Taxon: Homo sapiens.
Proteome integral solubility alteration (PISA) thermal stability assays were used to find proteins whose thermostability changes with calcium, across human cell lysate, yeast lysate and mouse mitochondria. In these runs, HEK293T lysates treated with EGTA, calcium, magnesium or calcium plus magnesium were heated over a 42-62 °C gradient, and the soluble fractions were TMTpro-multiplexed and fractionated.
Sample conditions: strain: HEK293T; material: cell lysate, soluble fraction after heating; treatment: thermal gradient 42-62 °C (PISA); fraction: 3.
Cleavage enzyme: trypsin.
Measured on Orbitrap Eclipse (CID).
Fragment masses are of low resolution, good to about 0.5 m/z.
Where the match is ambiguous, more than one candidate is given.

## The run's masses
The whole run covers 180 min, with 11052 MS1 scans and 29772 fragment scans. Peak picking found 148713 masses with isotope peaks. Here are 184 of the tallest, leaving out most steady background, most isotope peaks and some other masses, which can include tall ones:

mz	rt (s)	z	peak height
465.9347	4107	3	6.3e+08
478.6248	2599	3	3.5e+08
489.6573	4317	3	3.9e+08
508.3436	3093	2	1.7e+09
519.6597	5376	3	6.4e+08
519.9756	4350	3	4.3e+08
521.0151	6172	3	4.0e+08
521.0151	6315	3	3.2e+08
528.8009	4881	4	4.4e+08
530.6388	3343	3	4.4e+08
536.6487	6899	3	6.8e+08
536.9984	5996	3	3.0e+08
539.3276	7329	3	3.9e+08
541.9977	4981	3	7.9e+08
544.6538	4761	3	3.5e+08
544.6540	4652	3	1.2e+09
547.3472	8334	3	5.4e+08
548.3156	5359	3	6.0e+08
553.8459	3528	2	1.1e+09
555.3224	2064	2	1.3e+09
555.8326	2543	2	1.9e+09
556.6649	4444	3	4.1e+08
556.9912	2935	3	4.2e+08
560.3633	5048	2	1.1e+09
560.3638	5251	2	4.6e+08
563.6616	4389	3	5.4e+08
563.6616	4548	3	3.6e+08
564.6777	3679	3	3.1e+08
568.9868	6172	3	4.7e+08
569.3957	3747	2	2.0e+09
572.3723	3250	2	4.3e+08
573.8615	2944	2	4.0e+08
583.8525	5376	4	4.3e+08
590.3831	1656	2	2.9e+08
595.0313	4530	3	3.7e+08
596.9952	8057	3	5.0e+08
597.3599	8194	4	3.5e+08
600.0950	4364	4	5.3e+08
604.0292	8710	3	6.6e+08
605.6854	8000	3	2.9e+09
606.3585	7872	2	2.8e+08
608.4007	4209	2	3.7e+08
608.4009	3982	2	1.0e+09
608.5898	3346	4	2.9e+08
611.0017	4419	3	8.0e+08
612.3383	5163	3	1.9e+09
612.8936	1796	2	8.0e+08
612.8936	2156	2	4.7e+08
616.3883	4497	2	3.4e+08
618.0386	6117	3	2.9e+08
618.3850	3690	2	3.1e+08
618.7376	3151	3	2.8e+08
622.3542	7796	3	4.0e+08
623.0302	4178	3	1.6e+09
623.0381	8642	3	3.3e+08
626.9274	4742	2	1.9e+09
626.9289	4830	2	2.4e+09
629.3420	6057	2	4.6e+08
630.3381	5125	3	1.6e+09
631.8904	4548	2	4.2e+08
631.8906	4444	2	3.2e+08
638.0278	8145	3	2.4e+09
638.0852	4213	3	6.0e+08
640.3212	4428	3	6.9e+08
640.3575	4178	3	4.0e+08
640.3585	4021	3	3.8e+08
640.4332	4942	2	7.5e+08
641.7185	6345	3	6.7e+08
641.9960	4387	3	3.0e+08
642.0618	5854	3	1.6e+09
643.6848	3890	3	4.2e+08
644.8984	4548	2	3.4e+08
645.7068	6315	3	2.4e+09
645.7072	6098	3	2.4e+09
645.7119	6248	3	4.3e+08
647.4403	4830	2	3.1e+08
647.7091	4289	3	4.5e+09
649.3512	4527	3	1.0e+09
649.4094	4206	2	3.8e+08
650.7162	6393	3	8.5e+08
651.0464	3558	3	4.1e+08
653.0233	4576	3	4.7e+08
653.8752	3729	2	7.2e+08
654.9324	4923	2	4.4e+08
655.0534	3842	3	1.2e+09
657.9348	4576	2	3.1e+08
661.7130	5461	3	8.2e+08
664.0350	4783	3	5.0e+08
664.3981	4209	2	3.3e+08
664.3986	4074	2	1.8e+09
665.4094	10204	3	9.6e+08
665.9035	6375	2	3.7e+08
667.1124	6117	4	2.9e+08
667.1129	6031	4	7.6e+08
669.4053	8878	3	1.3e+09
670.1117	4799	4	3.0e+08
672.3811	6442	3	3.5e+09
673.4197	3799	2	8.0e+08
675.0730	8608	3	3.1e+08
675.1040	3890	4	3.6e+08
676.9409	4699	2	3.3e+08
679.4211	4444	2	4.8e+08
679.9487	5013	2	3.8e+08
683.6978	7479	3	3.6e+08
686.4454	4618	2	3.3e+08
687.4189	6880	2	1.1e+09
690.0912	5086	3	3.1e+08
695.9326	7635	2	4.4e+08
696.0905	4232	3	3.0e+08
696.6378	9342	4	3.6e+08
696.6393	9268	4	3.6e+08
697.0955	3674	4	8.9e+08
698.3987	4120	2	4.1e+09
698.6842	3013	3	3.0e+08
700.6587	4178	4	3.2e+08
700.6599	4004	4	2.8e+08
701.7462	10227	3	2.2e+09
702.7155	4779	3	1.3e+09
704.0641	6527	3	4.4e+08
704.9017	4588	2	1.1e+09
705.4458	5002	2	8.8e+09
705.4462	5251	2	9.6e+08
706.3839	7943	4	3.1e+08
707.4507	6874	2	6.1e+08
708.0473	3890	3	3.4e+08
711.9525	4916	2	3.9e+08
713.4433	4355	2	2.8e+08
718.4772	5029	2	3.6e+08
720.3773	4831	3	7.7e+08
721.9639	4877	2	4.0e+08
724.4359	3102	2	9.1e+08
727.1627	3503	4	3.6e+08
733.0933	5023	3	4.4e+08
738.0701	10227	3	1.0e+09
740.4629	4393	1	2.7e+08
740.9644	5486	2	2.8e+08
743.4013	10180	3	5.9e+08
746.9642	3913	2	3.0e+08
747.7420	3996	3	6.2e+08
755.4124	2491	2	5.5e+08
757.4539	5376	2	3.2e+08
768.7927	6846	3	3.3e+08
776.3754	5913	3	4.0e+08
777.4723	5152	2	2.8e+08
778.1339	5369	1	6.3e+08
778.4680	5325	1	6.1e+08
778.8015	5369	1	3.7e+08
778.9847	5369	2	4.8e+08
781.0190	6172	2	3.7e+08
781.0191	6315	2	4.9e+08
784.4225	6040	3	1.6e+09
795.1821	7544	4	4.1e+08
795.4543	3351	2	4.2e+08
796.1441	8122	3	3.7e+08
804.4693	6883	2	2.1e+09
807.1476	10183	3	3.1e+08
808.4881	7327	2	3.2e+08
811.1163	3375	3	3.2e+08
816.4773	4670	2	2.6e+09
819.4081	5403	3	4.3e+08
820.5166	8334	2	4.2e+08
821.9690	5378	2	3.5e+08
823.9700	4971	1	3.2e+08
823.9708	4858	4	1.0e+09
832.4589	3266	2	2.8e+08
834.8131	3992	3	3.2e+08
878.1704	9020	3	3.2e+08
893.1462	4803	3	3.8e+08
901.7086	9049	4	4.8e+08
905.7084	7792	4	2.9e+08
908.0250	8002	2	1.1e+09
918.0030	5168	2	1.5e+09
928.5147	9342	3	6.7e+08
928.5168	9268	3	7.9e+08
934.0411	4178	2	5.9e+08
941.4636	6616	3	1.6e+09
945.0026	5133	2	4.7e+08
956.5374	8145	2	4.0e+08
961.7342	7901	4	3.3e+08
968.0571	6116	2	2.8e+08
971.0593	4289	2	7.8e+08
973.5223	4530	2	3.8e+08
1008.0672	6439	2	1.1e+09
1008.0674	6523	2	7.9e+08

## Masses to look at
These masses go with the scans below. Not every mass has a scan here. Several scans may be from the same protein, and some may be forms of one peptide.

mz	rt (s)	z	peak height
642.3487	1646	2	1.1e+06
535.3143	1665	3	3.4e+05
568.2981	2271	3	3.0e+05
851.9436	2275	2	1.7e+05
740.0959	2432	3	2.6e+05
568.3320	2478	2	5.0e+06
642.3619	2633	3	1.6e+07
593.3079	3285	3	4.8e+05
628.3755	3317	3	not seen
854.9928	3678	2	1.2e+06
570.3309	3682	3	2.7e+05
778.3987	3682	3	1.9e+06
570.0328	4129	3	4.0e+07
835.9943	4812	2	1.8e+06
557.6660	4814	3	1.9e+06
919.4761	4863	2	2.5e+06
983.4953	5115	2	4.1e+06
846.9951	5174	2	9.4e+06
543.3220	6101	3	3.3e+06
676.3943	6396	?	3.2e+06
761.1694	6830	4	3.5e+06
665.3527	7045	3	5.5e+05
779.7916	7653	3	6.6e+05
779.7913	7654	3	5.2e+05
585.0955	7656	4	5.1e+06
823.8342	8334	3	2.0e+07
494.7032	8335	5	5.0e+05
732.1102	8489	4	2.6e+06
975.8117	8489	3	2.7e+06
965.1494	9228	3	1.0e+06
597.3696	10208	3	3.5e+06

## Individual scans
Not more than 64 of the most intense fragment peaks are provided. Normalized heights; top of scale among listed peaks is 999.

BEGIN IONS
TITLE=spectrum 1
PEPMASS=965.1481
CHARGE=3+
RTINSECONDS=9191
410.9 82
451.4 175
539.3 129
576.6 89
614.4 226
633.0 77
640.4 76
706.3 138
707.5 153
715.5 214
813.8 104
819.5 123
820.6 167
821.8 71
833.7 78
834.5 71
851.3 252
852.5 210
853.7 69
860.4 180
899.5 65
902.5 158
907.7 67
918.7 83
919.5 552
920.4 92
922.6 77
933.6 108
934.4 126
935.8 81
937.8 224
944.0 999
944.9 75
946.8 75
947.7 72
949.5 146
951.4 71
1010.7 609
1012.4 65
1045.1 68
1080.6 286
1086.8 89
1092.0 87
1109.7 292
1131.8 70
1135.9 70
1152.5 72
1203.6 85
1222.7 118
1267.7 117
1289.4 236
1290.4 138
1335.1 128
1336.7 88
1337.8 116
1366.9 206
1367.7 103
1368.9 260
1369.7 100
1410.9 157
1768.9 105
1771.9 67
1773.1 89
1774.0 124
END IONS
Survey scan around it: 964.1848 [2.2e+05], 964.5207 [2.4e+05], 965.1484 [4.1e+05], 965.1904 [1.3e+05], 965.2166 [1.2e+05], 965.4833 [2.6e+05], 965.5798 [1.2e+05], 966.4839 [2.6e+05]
Ions assigned: 451.4 -> y1, 614.4 -> y2, 633.0 -> y8++, 715.5 -> y3, 813.8 -> y11++, 851.3 -> b5 or b12++, 852.5 -> y4, 853.7 -> y4 13C, 907.7 -> b13++, 949.5 -> b6-NH3 or y5-H2O, 1080.6 -> y6, 1086.8 -> y15++, 1135.9 -> y16++, 1152.5 -> b7, 1267.7 -> b8
Putative IDs: {"(+304.21)-NGM(+15.99)VEDWDSFQAILDHTYK(+304.21)": "99%"}
Protein: Actin-like protein 6A (ACTL6A, O96019)

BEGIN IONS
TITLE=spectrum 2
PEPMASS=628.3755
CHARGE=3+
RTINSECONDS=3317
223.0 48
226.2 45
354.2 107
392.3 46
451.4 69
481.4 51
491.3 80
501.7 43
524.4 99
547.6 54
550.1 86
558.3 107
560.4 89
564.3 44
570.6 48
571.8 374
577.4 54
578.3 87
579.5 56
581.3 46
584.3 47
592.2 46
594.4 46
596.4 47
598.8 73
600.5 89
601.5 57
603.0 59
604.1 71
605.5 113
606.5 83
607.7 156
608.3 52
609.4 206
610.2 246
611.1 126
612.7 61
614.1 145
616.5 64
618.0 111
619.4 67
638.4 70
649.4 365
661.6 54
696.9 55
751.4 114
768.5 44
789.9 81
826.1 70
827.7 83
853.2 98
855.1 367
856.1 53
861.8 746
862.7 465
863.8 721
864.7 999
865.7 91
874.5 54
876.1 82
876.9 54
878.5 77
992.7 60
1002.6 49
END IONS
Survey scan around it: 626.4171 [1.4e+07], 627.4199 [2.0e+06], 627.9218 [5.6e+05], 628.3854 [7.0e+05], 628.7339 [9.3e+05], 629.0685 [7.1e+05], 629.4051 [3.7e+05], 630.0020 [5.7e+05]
Ions assigned: 392.3 -> b1, 491.3 -> b2, 524.4 -> y4-NH3, 558.3 -> b8++, 560.4 -> b3-H2O, 578.3 -> b3, 618.0 -> y10++, 638.4 -> y5-NH3, 649.4 -> b4, 696.9 -> y12++, 751.4 -> y6-NH3, 768.5 -> y6, 855.1 -> b13++, 874.5 -> b6, 1002.6 -> b7
Putative IDs: {"(+304.21)-SVSAPQQIINPIRR": "99%"}
Protein: Insulin receptor substrate 1 (IRS1, P35568)

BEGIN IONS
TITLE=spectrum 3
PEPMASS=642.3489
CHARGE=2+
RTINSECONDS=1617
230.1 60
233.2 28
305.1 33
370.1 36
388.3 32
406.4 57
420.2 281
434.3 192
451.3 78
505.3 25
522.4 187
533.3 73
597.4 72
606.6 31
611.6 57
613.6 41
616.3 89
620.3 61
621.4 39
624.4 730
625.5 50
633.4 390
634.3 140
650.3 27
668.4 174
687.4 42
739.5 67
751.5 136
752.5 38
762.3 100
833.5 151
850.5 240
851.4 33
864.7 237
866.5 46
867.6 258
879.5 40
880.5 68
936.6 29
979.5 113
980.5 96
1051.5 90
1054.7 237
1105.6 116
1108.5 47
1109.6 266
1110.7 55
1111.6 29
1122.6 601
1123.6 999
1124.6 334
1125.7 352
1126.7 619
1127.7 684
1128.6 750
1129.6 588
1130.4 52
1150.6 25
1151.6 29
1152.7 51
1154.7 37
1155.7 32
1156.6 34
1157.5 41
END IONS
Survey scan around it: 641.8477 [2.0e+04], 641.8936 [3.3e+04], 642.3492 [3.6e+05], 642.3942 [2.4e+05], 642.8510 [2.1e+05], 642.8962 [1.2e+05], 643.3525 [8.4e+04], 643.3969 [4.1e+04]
Ions assigned: 406.4 -> a1, 434.3 -> b1, 597.4 -> b2, 616.3 -> y5, 633.4 -> p-H2O++, 650.3 -> b3-H2O, 668.4 -> b3, 687.4 -> y6, 739.5 -> b4, 833.5 -> y7-NH3, 850.5 -> y7, 851.4 -> y7 13C, 867.6 -> b5, 1109.6 -> b7, 1110.7 -> b7 13C
Putative IDs: {"(+304.21)-EYAAQLER": "90%"}
Protein: Coiled-coil and C2 domain-containing protein 1A (CC2D1A, Q6P1N0)

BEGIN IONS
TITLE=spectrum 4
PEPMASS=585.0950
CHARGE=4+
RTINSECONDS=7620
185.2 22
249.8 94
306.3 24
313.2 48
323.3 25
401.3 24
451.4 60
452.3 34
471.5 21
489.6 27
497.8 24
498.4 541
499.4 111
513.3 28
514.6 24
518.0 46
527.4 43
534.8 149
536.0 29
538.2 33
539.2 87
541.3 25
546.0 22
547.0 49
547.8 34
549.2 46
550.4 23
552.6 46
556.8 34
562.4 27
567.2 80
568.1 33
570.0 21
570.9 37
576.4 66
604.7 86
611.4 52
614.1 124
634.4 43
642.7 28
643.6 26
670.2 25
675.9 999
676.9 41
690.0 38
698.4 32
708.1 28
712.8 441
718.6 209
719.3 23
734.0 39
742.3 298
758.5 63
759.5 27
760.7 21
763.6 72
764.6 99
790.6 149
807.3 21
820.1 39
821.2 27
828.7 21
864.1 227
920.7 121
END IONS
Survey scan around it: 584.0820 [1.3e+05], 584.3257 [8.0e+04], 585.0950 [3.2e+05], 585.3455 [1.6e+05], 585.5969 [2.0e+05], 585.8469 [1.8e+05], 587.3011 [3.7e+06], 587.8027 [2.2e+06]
Ions assigned: 249.8 -> y4++, 401.3 -> y3, 498.4 -> y4, 499.4 -> y4 13C, 611.4 -> y5, 734.0 -> b12++, 758.5 -> y6, 759.5 -> y6 13C, 790.6 -> b13++, 864.1 -> b14++, 920.7 -> b15++
Putative IDs: {"(+304.21)-IAQPGDHVSVTGIFLPILR": "90%"}
Protein: DNA replication licensing factor MCM7 (MCM7, P33993)

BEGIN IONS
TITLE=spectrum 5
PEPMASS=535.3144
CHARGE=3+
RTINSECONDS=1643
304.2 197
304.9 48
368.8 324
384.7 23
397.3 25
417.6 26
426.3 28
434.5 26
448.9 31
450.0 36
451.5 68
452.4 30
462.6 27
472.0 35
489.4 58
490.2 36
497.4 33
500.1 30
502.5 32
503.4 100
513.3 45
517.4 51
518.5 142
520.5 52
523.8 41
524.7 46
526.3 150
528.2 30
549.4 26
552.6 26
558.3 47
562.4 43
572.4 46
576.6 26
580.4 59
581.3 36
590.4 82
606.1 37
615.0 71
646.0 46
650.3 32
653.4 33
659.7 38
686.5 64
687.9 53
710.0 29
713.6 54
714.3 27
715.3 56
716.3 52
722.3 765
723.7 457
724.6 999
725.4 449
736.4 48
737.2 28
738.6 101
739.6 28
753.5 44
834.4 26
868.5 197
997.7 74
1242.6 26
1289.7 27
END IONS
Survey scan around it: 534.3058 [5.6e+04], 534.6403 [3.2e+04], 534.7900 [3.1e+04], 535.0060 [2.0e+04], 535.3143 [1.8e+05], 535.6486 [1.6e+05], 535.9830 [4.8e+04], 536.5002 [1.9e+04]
Ions assigned: 304.2 -> y2++, 489.4 -> b2, 558.3 -> y6++, 562.4 -> a3, 572.4 -> b3-H2O, 590.4 -> b3, 615.0 -> y7++, 736.4 -> y3, 753.5 -> b4, 868.5 -> b5
Putative IDs: {"(+304.21)-ALTYDEK(+304.21)R": "99%"}
Protein: Tubulin-specific chaperone D (TBCD, Q9BTW9)

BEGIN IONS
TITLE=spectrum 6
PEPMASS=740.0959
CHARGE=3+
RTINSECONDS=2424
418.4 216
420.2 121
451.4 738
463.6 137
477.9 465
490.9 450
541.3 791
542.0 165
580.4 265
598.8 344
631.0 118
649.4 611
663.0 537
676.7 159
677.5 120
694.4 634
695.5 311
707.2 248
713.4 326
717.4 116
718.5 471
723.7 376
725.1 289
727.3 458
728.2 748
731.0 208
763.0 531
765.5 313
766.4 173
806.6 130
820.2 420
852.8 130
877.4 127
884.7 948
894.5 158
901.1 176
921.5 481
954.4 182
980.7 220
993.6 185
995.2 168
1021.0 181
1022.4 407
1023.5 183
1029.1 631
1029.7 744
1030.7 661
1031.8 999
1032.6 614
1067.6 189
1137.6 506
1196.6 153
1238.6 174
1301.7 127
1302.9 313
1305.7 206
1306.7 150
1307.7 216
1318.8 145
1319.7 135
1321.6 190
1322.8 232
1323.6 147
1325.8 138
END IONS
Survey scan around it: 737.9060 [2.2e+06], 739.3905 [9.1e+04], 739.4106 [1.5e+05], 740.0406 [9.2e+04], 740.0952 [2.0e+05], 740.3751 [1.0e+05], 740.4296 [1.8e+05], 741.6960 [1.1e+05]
Ions assigned: 418.4 -> b1, 451.4 -> y1, 490.9 -> y3++, 649.4 -> y6++, 707.2 -> y7++, 717.4 -> b4-H2O, 806.6 -> b5, 884.7 -> b11++, 901.1 -> y11++, 921.5 -> b6, 980.7 -> y3, 1022.4 -> b7, 1023.5 -> b7 13C, 1137.6 -> b8, 1196.6 -> y5, 1238.6 -> b9
Putative IDs: {"(+304.21)-LSTEADTDTPK(+304.21)K(+304.21)": "99%"}
Protein: Histone-lysine N-methyltransferase SETD2 (SETD2, Q9BYW2)

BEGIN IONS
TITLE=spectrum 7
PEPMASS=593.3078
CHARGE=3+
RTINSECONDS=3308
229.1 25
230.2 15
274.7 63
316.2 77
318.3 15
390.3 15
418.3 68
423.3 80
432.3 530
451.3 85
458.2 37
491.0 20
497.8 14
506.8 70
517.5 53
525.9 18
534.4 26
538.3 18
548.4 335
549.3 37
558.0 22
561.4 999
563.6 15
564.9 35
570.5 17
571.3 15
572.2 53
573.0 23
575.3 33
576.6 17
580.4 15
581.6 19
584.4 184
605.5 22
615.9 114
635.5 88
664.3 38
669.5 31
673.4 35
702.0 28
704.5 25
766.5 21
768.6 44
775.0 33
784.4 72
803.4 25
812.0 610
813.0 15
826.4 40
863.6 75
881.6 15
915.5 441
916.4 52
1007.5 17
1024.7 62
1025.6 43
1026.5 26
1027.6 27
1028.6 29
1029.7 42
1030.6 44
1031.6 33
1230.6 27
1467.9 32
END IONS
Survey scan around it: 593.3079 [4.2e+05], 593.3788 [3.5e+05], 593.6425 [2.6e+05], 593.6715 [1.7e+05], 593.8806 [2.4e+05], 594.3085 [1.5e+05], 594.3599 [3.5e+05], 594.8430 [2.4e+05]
Ions assigned: 274.7 -> y2++, 423.3 -> y5-H2O++, 432.3 -> y5++, 451.3 -> y1, 458.2 -> b6++, 506.8 -> b7++, 548.4 -> y2, 549.3 -> y2 13C, 615.9 -> b9++, 635.5 -> y3, 664.3 -> b10++, 766.5 -> y4, 784.4 -> b5, 863.6 -> y5, 915.5 -> b6, 916.4 -> b6 13C, 1230.6 -> b9
Putative IDs: {"(+304.21)-GSGDYMPMSPK(+304.21)": "99%"}
Protein: Insulin receptor substrate 1 (IRS1, P35568)

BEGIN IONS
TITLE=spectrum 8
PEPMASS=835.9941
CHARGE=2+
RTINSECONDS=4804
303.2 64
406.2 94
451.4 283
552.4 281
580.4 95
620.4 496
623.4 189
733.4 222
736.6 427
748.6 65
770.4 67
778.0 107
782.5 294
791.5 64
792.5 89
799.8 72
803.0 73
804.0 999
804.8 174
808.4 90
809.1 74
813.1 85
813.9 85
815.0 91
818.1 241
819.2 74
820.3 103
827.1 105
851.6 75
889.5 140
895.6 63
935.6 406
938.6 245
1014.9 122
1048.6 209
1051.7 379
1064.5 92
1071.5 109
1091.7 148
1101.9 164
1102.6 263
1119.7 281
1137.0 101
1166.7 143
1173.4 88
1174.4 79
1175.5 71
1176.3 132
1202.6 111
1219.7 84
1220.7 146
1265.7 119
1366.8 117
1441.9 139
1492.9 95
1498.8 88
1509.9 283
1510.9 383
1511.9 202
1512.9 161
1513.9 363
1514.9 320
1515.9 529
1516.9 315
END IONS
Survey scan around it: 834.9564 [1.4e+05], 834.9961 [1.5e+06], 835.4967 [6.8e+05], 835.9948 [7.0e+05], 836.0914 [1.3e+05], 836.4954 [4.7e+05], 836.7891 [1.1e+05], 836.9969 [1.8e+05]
Ions assigned: 406.2 -> b1, 451.4 -> y1, 552.4 -> y2, 620.4 -> b3, 623.4 -> y3, 733.4 -> b4, 736.6 -> y4, 792.5 -> a5, 827.1 -> p-H2O++, 851.6 -> y5, 935.6 -> b6, 938.6 -> y6, 1048.6 -> b7, 1051.7 -> y7, 1091.7 -> a8, 1119.7 -> b8, 1166.7 -> y8, 1202.6 -> b9-H2O, 1220.7 -> b9, 1265.7 -> y9
Putative IDs: {"(+304.21)-TVDISDLATK(+304.21)": "99%"}
Protein: Histone-lysine N-methyltransferase SETD2 (SETD2, Q9BYW2)

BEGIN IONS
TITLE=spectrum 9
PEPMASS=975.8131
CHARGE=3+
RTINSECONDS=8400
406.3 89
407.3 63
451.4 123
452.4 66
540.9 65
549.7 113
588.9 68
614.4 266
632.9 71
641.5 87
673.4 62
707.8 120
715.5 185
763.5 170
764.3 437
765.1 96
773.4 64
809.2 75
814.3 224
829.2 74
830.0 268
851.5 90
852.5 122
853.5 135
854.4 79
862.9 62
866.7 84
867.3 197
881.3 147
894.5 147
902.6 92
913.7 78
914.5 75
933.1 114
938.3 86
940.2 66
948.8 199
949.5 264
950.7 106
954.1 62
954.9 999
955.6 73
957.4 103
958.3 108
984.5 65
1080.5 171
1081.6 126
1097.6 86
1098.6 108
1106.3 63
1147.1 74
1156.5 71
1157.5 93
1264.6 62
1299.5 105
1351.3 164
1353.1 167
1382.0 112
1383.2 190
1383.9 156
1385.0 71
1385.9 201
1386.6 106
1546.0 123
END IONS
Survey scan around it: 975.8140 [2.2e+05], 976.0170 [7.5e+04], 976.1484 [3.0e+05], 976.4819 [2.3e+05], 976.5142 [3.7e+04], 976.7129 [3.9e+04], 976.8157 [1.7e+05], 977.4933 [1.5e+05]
Compared with scan 1, this peptide measures about 31.99 Da heavier. Recurring here: scan 1's y1, y2, y3, y4, y6, y8++ and y11++. Moved by the same mass: that scan's b8 to 1299.5.
Ions assigned: 451.4 -> y1, 540.9 -> y6++, 614.4 -> y2, 632.9 -> y8++, 715.5 -> y3, 814.3 -> y11++, 851.5 -> b5, 852.5 -> y4, 867.3 -> b12++, 949.5 -> b6-NH3 or y5-H2O, 1080.5 -> y6, 1081.6 -> y6 13C, 1106.3 -> b16++, 1299.5 -> b8, 1386.6 -> b9
Putative IDs: {"(+304.21)-NGM(+15.99)VEDW(+31.99)DSFQAILDHTYK(+304.21)": "85%"}
Protein: Actin-like protein 6A (ACTL6A, O96019)

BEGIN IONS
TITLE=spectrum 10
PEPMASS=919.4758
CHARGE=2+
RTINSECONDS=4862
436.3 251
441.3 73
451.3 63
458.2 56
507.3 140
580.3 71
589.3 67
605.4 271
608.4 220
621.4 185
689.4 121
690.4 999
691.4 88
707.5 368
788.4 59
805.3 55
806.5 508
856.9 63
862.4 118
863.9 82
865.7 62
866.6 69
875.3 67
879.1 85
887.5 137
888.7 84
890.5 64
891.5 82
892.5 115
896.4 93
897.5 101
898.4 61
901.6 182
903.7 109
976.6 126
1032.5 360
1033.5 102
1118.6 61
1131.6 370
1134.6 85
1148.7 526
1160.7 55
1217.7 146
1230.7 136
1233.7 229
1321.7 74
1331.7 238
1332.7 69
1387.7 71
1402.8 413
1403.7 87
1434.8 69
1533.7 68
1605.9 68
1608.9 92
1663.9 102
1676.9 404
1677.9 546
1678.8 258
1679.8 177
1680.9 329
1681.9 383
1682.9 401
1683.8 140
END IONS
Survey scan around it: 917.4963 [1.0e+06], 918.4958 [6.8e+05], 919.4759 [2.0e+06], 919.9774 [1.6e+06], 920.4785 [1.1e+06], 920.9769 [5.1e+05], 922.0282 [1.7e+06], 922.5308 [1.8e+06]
Ions assigned: 436.3 -> b1, 441.3 -> y4-NH3, 451.3 -> y9-H2O++, 458.2 -> y4, 507.3 -> b2, 580.3 -> a3, 589.3 -> y5, 608.4 -> b3, 689.4 -> b4-H2O, 690.4 -> y6, 691.4 -> y6 13C, 707.5 -> b4, 805.3 -> y7, 806.5 -> b5, 862.4 -> y8, 891.5 -> a6, 901.6 -> b6-H2O, 976.6 -> b7, 1032.5 -> y10, 1033.5 -> y10 13C, 1131.6 -> y11, 1148.7 -> b9, 1230.7 -> y12, 1331.7 -> y13, 1332.7 -> y13 13C, 1402.8 -> y14, 1403.7 -> y14 13C, 1663.9 -> b14
Putative IDs: {"(+304.21)-MATVVLGGDTMGPER": "99%"}
Protein: Male-enhanced antigen 1 (MEA1, Q16626)

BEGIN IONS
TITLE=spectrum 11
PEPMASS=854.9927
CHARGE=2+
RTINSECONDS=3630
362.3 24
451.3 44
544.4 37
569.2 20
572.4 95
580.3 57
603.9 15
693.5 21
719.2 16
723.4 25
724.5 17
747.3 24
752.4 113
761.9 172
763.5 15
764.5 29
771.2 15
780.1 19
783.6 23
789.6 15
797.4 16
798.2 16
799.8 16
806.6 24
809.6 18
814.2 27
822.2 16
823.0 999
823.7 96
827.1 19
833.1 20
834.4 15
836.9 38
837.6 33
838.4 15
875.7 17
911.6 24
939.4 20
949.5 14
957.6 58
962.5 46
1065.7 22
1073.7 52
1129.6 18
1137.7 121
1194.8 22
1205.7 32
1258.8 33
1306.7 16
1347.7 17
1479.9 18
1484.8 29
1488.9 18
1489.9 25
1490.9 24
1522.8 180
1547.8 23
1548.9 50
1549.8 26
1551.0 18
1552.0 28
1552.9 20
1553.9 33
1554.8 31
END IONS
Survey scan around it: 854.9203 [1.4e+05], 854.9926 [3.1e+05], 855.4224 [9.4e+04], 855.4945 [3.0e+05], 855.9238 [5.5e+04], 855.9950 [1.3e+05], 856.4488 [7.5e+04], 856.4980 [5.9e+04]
Ions assigned: 362.3 -> b1, 451.3 -> y1, 544.4 -> a3, 572.4 -> b3, 580.3 -> y2, 693.5 -> y3, 764.5 -> y4, 1137.7 -> y7, 1258.8 -> b9
Putative IDs: {"(+304.21)-GPLPM(+15.99)EAIEK(+304.21)": "90%"}
Protein: Coiled-coil and C2 domain-containing protein 1A (CC2D1A, Q6P1N0)

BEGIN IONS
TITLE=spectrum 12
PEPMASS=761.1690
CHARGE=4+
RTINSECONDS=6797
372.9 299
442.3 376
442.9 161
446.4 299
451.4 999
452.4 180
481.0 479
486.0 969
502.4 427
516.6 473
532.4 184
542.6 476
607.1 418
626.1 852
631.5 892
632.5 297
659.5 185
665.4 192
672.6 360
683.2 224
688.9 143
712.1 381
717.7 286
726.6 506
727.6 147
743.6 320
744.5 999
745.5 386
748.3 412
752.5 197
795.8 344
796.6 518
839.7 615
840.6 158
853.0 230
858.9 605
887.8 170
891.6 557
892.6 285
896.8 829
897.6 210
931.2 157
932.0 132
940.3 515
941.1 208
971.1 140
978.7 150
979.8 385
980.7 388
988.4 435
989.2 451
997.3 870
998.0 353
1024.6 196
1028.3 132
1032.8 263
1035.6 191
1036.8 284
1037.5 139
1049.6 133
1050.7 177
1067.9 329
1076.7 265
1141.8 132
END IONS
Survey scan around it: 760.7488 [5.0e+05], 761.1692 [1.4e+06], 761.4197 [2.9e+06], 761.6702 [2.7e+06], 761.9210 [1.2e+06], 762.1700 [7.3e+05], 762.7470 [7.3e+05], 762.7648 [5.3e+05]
Ions assigned: 451.4 -> y1, 452.4 -> y1 13C, 532.4 -> b3, 542.6 -> y4++, 607.1 -> y5++, 626.1 -> b10++, 631.5 -> b4, 632.5 -> b4 13C, 665.4 -> y12+++, 672.6 -> y6++, 683.2 -> b11++, 688.9 -> y13+++, 726.6 -> b12++, 744.5 -> b5, 745.5 -> b5 13C, 752.5 -> y7++, 891.6 -> b6, 892.6 -> b6 13C, 896.8 -> y10++, 931.2 -> y11-H2O++, 940.3 -> y11++, 978.7 -> b7, 997.3 -> y12++, 1032.8 -> y13++, 1036.8 -> b17++, 1049.6 -> b8
Putative IDs: {"(+304.21)-GGLVLFSANSNSSC(+57.02)MELSK(+304.21)K(+304.21)": "99%"}
Protein: Phosphoribosyl pyrophosphate synthase-associated protein 2 (PRPSAP2, O60256)

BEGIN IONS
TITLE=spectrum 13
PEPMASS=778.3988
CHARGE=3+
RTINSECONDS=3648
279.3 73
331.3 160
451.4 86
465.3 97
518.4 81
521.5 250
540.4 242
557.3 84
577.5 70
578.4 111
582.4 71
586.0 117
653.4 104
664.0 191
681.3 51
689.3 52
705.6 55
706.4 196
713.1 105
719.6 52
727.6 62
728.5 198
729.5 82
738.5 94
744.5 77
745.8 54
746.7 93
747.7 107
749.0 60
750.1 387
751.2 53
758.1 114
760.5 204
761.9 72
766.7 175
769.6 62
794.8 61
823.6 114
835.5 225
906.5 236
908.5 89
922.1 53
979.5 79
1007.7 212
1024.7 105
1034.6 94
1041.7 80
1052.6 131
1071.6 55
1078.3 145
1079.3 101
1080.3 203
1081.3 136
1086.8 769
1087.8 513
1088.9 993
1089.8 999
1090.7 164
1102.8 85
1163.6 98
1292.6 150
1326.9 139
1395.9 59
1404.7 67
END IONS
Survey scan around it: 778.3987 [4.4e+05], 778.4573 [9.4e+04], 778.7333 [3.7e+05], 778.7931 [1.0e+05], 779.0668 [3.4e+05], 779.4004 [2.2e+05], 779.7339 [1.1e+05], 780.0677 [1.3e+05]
Ions assigned: 279.3 -> y4++, 331.3 -> y2, 465.3 -> b1, 521.5 -> y9++, 540.4 -> y4-NH3, 557.3 -> y4, 578.4 -> b2, 582.4 -> b7++, 586.0 -> y10++, 653.4 -> y5-NH3, 705.6 -> y12-H2O++, 706.4 -> b3, 750.1 -> y13++, 823.6 -> b12-H2O++, 835.5 -> b4, 906.5 -> b5, 1034.6 -> b6, 1041.7 -> y9, 1080.3 -> b16++, 1163.6 -> b7, 1292.6 -> b8
Putative IDs: {"(+304.21)-C(+57.02)LQEAQEEGNSILPERR": "99%"}
Protein: Histone-lysine N-methyltransferase SETD2 (SETD2, Q9BYW2)

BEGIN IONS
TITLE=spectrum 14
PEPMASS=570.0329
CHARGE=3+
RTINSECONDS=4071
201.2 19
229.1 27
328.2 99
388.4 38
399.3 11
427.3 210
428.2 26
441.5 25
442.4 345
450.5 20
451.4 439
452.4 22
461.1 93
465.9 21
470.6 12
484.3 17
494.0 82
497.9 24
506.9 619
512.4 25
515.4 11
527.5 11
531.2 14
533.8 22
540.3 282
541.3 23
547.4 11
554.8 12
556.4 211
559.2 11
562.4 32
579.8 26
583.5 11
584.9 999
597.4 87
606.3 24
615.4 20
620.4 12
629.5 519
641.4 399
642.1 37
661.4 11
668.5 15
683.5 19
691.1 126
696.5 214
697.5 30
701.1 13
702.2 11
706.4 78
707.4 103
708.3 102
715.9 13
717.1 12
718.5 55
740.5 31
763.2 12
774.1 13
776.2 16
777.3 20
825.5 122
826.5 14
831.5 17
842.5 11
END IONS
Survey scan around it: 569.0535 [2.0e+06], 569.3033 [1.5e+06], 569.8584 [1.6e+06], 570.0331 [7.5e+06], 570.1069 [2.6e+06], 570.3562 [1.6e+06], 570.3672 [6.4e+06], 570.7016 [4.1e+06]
Ions assigned: 229.1 -> b2, 328.2 -> b3, 427.3 -> b4, 428.2 -> b4 13C, 442.4 -> y2++, 451.4 -> y1, 452.4 -> y1 13C, 461.1 -> y7+++, 494.0 -> y8+++, 506.9 -> y3++, 540.3 -> b5, 541.3 -> b5 13C, 556.4 -> y4++, 584.9 -> y5++, 597.4 -> b6, 629.5 -> b9++, 641.4 -> y6++, 691.1 -> y7++, 696.5 -> b7, 697.5 -> b7 13C, 740.5 -> y8++, 825.5 -> b8, 826.5 -> b8 13C
Putative IDs: {"DIVVLGVEK(+304.21)K(+304.21)": "99%"}
Protein: Proteasome subunit alpha type-7 (PSMA7, O14818)

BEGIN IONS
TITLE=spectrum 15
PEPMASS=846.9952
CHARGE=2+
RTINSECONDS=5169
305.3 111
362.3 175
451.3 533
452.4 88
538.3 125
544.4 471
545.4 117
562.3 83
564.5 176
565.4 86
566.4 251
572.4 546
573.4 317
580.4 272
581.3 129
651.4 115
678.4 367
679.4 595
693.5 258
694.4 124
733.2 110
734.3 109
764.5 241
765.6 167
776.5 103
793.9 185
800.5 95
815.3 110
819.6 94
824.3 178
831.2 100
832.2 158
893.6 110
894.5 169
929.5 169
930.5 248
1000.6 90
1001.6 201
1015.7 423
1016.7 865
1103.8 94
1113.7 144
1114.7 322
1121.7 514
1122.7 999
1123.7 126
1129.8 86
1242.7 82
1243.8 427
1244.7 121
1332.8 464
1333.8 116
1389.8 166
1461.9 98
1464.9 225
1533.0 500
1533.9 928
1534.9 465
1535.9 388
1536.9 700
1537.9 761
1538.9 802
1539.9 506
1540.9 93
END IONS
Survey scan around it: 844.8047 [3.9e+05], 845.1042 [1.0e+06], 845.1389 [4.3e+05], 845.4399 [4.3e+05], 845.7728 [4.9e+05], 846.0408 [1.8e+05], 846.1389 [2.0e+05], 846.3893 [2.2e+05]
Compared with scan 11, the neutral mass is about 16.00 Da lighter. Shared peaks include scan 11's b1, b3, y1, y2, y3 and y4. Shifted by that mass: that scan's b9 to 1242.7, y7 to 1121.7.
Ions assigned: 362.3 -> b1, 451.3 -> y1, 452.4 -> y1 13C, 544.4 -> a3, 562.3 -> y2-H2O, 572.4 -> b3, 580.4 -> y2, 581.3 -> y2 13C, 651.4 -> b4-H2O, 693.5 -> y3, 694.4 -> y3 13C, 764.5 -> y4, 800.5 -> b5, 893.6 -> y5, 929.5 -> b6, 1000.6 -> b7, 1113.7 -> b8, 1121.7 -> y7, 1242.7 -> b9
Putative IDs: {"(+304.21)-GPLPMEAIEK(+304.21)": "99%"}
Protein: Coiled-coil and C2 domain-containing protein 1A (CC2D1A, Q6P1N0)

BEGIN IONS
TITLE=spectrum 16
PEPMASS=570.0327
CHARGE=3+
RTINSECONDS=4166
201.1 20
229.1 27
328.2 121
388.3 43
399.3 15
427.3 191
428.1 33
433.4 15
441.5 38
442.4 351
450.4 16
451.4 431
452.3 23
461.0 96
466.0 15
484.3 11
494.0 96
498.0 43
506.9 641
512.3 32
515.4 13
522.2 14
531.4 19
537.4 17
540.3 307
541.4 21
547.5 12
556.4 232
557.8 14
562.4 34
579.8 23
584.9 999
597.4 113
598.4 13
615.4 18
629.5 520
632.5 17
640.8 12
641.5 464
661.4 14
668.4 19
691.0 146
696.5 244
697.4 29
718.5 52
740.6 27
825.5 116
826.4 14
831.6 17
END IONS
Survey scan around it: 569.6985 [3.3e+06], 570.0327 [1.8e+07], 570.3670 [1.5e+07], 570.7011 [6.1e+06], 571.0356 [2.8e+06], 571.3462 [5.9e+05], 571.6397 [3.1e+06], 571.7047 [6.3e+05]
The same precursor as scan 14, but 2 min later. Recurring here: scan 14's y3++, y4++, y5++, y6++, y7++, y7+++, y8++ and y8+++.
Ions assigned: 201.1 -> a2, 229.1 -> b2, 328.2 -> b3, 427.3 -> b4, 428.1 -> b4 13C, 442.4 -> y2++, 451.4 -> y1, 452.3 -> y1 13C, 461.0 -> y7+++, 494.0 -> y8+++, 506.9 -> y3++, 540.3 -> b5, 541.4 -> b5 13C, 556.4 -> y4++, 584.9 -> y5++, 597.4 -> b6, 598.4 -> b6 13C, 629.5 -> b9++, 641.5 -> y6++, 691.0 -> y7++, 696.5 -> b7, 697.4 -> b7 13C, 740.6 -> y8++, 825.5 -> b8, 826.4 -> b8 13C
Putative IDs: {"DIVVLGVEK(+304.21)K(+304.21)": "99%"}
Protein: Proteasome subunit alpha type-7 (PSMA7, O14818)

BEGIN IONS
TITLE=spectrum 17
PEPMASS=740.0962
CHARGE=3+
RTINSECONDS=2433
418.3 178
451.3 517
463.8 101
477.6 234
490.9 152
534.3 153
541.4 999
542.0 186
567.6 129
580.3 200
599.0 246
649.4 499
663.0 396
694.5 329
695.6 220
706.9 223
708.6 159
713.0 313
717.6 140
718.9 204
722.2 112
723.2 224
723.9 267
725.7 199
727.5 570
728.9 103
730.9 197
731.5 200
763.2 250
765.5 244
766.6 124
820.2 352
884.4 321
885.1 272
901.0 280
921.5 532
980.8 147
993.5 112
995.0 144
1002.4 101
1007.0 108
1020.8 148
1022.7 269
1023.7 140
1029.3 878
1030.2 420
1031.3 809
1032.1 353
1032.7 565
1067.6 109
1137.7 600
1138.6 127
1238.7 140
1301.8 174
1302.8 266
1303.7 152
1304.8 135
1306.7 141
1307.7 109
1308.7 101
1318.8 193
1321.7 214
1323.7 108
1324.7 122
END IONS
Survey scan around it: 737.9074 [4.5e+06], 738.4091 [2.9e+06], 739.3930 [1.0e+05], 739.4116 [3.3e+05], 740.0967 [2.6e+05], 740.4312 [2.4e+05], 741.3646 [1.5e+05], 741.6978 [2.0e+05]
Same precursor as scan 6 and at about the same time. Recurring here: that scan's b9, b11++, y1, y3, y3++, y6++, y7++ and y11++.
Ions assigned: 418.3 -> b1, 451.3 -> y1, 490.9 -> y3++, 541.4 -> y4++, 599.0 -> y5++, 649.4 -> y6++, 706.9 -> y7++, 884.4 -> b11++, 901.0 -> y11++, 921.5 -> b6, 980.8 -> y3, 1022.7 -> b7, 1023.7 -> b7 13C, 1137.7 -> b8, 1138.6 -> b8 13C, 1238.7 -> b9
Putative IDs: {"(+304.21)-LSTEADTDTPK(+304.21)K(+304.21)": "99%"}
Protein: Histone-lysine N-methyltransferase SETD2 (SETD2, Q9BYW2)

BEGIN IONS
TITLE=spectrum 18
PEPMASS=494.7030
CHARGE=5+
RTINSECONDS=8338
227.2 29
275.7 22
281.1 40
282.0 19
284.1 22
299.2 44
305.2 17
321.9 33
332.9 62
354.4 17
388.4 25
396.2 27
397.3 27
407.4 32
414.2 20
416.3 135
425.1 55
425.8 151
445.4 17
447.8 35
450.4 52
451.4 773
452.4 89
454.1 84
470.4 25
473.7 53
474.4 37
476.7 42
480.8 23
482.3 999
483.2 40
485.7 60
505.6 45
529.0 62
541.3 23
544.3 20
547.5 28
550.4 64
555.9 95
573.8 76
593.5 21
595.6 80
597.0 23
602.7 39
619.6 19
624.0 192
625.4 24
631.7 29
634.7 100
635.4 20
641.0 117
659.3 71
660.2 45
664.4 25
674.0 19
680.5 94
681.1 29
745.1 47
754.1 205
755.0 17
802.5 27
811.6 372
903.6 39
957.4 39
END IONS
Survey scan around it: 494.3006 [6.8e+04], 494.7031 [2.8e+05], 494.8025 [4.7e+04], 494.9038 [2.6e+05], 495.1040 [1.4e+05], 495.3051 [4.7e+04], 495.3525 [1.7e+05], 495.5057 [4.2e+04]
Ions assigned: 425.8 -> b2++, 451.4 -> y1, 452.4 -> y1 13C, 482.3 -> b3++ or y6++, 550.4 -> y2, 555.9 -> y7++, 595.6 -> b5++, 624.0 -> b6++, 641.0 -> y9++, 664.4 -> y3, 680.5 -> b7++, 754.1 -> y11++ or b8++, 811.6 -> b9++, 903.6 -> b11++
Putative IDs: {"(+304.21)-LK(+304.21)IPEGLFDPSNVK(+304.21)": "99%"}
Protein: Actin-like protein 6A (ACTL6A, O96019)

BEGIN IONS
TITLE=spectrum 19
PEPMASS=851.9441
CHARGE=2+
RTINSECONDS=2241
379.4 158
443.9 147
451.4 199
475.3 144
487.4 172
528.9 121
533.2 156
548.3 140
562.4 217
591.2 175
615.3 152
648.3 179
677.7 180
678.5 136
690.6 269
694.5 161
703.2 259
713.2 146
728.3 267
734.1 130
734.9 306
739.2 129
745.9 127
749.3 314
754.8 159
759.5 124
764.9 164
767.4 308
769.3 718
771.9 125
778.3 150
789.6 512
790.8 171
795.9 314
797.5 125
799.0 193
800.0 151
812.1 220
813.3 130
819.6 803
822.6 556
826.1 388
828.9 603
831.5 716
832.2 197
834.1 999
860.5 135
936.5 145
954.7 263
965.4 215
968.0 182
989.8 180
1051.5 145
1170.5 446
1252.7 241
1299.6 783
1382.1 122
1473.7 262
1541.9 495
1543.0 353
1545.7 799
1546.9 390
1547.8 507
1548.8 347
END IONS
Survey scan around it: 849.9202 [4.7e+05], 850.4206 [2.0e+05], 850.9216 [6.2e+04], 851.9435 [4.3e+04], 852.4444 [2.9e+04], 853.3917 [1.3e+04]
Ions assigned: 451.4 -> y1, 533.2 -> b2, 562.4 -> y2-H2O, 694.5 -> y3, 749.3 -> b4, 936.5 -> y5-H2O, 954.7 -> y5, 1051.5 -> y6-H2O, 1170.5 -> y7, 1252.7 -> b8, 1299.6 -> y8
Putative IDs: {"(+304.21)-VETDMENEK(+304.21)": "90%"}
Protein: Glutamate-rich protein 5 (ERICH5, Q6P6B1)

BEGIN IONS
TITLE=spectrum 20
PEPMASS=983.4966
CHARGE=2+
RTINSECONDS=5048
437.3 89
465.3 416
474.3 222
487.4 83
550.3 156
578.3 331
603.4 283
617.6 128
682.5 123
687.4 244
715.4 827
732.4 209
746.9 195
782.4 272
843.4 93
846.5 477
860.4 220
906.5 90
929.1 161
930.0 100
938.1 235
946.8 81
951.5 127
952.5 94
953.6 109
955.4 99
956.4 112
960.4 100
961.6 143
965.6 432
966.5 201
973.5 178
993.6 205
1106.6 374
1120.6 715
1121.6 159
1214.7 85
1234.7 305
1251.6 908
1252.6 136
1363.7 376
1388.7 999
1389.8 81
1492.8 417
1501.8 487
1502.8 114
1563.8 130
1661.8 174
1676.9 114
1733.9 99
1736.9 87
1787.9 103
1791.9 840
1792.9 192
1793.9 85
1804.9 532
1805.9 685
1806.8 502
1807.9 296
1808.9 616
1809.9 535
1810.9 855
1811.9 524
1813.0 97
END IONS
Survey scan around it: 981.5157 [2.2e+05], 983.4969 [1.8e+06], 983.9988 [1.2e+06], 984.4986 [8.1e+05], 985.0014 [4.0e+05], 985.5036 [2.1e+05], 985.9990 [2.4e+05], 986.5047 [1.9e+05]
Ions assigned: 437.3 -> a1, 465.3 -> b1, 474.3 -> y4, 487.4 -> y8++, 550.3 -> a2, 578.3 -> b2, 603.4 -> y5, 682.5 -> b8++, 687.4 -> a3, 715.4 -> b3, 732.4 -> y6, 746.9 -> b9++, 782.4 -> b10++, 843.4 -> y7-NH3, 846.5 -> b4, 860.4 -> y7, 956.4 -> y8-NH3, 965.6 -> a5, 973.5 -> y8, 993.6 -> b5, 1106.6 -> b6, 1120.6 -> y9, 1121.6 -> y9 13C, 1234.7 -> b7, 1251.6 -> y10, 1252.6 -> y10 13C, 1363.7 -> b8, 1388.7 -> y11, 1389.8 -> y11 13C, 1492.8 -> b9, 1501.8 -> y12, 1502.8 -> y12 13C, 1563.8 -> b10, 1676.9 -> b11, 1791.9 -> b12, 1792.9 -> b12 13C
Putative IDs: {"(+304.21)-C(+57.02)LHMFLQEEAIDR": "99%"}
Protein: Sorting nexin-12 (SNX12, Q9UMY4)

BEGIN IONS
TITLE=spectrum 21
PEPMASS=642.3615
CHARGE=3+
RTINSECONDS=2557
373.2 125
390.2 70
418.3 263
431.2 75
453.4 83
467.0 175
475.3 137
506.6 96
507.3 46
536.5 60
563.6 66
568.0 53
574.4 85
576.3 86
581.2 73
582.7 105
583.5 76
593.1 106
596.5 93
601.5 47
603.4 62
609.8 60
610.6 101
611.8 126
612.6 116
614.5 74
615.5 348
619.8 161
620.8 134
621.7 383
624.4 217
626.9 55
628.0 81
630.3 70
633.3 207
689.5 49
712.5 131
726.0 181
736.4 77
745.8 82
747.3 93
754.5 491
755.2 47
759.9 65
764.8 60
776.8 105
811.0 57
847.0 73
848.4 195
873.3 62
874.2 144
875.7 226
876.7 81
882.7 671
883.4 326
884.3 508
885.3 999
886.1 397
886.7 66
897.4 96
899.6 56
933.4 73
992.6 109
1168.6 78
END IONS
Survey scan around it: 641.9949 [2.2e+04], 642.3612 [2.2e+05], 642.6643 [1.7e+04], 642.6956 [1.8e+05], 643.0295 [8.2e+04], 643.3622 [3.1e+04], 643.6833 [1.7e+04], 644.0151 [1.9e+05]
Ions assigned: 373.2 -> y3, 418.3 -> b1, 475.3 -> b2, 507.3 -> y9-H2O++, 593.1 -> y11++, 609.8 -> b11-H2O++, 689.5 -> y5, 712.5 -> a5, 726.0 -> y14++, 754.5 -> y15++, 776.8 -> b13++, 1168.6 -> y11-NH3
Putative IDs: {"(+304.21)-LGPAPPGAASIC(+57.02)RPTR": "90%"}
Protein: Insulin receptor substrate 1 (IRS1, P35568)

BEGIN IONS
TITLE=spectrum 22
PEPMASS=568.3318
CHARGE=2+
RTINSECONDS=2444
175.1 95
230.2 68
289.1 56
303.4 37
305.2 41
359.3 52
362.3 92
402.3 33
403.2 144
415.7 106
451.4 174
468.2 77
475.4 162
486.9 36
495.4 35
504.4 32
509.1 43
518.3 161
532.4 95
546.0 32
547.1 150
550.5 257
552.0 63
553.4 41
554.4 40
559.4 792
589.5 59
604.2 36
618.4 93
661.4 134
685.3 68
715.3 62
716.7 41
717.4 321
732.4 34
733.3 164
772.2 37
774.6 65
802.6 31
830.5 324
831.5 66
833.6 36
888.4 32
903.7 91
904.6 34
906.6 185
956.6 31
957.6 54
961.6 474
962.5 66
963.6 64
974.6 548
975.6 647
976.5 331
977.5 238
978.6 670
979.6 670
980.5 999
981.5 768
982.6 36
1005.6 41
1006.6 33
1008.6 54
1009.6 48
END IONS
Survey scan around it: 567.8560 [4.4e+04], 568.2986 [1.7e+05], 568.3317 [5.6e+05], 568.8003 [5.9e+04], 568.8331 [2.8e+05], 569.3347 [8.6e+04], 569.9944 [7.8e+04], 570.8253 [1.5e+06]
Ions assigned: 175.1 -> y1, 289.1 -> y2-NH3, 362.3 -> b1, 402.3 -> y3-NH3, 475.4 -> b2, 504.4 -> a3, 532.4 -> b3, 559.4 -> p-H2O++, 589.5 -> b4, 661.4 -> y6, 717.4 -> b5, 774.6 -> y7, 802.6 -> a6, 830.5 -> b6, 831.5 -> b6 13C, 961.6 -> b7, 962.5 -> b7 13C
Putative IDs: {"(+304.21)-GLGGQLMR": "99%"}
Protein: Tubulin-specific chaperone D (TBCD, Q9BTW9)

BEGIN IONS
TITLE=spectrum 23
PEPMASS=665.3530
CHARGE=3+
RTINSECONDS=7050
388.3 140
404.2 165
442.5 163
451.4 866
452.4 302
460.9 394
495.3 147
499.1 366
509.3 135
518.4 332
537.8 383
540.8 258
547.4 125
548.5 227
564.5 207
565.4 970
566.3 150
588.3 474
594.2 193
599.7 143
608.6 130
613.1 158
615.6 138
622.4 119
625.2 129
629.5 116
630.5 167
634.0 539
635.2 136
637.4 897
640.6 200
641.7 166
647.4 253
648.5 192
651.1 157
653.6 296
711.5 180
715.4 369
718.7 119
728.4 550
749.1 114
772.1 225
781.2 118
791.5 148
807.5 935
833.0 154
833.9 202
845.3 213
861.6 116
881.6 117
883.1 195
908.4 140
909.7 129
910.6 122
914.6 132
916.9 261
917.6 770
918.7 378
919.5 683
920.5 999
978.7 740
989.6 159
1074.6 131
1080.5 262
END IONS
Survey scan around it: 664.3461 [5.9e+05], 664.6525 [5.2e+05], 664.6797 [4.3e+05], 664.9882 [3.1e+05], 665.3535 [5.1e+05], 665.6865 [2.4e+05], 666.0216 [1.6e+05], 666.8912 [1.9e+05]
Ions assigned: 404.2 -> b5++, 451.4 -> y1, 452.4 -> y1 13C, 460.9 -> b6++, 537.8 -> y5++, 540.8 -> b7++, 547.4 -> y2-H2O, 565.4 -> y2, 566.3 -> y2 13C, 594.2 -> y6++, 634.0 -> b8++, 651.1 -> y7++, 715.4 -> b9++, 728.4 -> y3, 807.5 -> b5, 914.6 -> y4, 920.5 -> b6, 1074.6 -> y5, 1080.5 -> b7
Putative IDs: {"(+304.21)-GNMSLIC(+57.02)WYNK(+304.21)": "99%"}
Protein: PiggyBac transposable element-derived protein 5 (PGBD5, Q8N414)

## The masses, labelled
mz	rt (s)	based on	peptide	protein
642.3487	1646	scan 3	(+304.21)-EYAAQLER	CC2D1A
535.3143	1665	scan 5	(+304.21)-ALTYDEK(+304.21)R	TBCD
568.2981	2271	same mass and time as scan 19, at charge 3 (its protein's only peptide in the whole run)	(+304.21)-VETDMENEK(+304.21)	ERICH5 (rests on one peptide)
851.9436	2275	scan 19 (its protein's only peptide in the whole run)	(+304.21)-VETDMENEK(+304.21)	ERICH5 (rests on one peptide)
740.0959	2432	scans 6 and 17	(+304.21)-LSTEADTDTPK(+304.21)K(+304.21)	SETD2
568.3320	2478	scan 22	(+304.21)-GLGGQLMR	TBCD
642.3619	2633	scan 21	(+304.21)-LGPAPPGAASIC(+57.02)RPTR	IRS1
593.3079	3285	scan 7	(+304.21)-GSGDYMPMSPK(+304.21)	IRS1
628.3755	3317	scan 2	(+304.21)-SVSAPQQIINPIRR	IRS1
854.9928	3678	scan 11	(+304.21)-GPLPM(+15.99)EAIEK(+304.21)	CC2D1A
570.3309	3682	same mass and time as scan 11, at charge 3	(+304.21)-GPLPM(+15.99)EAIEK(+304.21)	CC2D1A
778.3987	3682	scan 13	(+304.21)-C(+57.02)LQEAQEEGNSILPERR	SETD2
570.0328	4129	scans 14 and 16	DIVVLGVEK(+304.21)K(+304.21)	PSMA7
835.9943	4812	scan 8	(+304.21)-TVDISDLATK(+304.21)	SETD2
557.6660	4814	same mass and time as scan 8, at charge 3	(+304.21)-TVDISDLATK(+304.21)	SETD2
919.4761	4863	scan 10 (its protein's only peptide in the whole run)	(+304.21)-MATVVLGGDTMGPER	MEA1 (rests on one peptide)
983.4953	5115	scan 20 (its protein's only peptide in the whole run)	(+304.21)-C(+57.02)LHMFLQEEAIDR	SNX12 (rests on one peptide)
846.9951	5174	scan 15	(+304.21)-GPLPMEAIEK(+304.21)	CC2D1A
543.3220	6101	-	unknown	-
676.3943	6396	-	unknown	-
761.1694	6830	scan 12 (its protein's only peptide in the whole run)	(+304.21)-GGLVLFSANSNSSC(+57.02)MELSK(+304.21)K(+304.21)	PRPSAP2 (rests on one peptide)
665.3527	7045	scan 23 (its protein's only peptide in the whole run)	(+304.21)-GNMSLIC(+57.02)WYNK(+304.21)	PGBD5 (rests on one peptide)
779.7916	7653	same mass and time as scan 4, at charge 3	(+304.21)-IAQPGDHVSVTGIFLPILR	MCM7
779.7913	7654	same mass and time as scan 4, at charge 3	(+304.21)-IAQPGDHVSVTGIFLPILR	MCM7
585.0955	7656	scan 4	(+304.21)-IAQPGDHVSVTGIFLPILR	MCM7
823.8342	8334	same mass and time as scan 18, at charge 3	(+304.21)-LK(+304.21)IPEGLFDPSNVK(+304.21)	ACTL6A
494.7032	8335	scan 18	(+304.21)-LK(+304.21)IPEGLFDPSNVK(+304.21)	ACTL6A
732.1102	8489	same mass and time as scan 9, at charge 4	(+304.21)-NGM(+15.99)VEDW(+31.99)DSFQAILDHTYK(+304.21)	ACTL6A
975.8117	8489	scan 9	(+304.21)-NGM(+15.99)VEDW(+31.99)DSFQAILDHTYK(+304.21)	ACTL6A
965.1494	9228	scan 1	(+304.21)-NGM(+15.99)VEDWDSFQAILDHTYK(+304.21)	ACTL6A
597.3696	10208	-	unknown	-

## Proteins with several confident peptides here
- Scans 1, 9 and 18: 2 peptides of Actin-like protein 6A (ACTL6A, O96019). These scans cover residues 90-108 and 302-315 of its 429 residues.
- Scans 2, 7 and 21: 3 peptides of Insulin receptor substrate 1 (IRS1, P35568). These scans cover residues 628-652 and 965-980 of its 1242 residues.
- Scans 3, 11 and 15: 2 peptides of Coiled-coil and C2 domain-containing protein 1A (CC2D1A, Q6P1N0). These scans cover residues 66-75 and 904-911 of its 951 residues.
- Scans 5 and 22: 2 peptides of Tubulin-specific chaperone D (TBCD, Q9BTW9). These scans cover residues 447-454 and 670-677 of its 1192 residues.
- Scans 6, 8, 13 and 17: 3 peptides of Histone-lysine N-methyltransferase SETD2 (SETD2, Q9BYW2). These scans cover residues 958-974, 1864-1875 and 2002-2011 of its 2564 residues.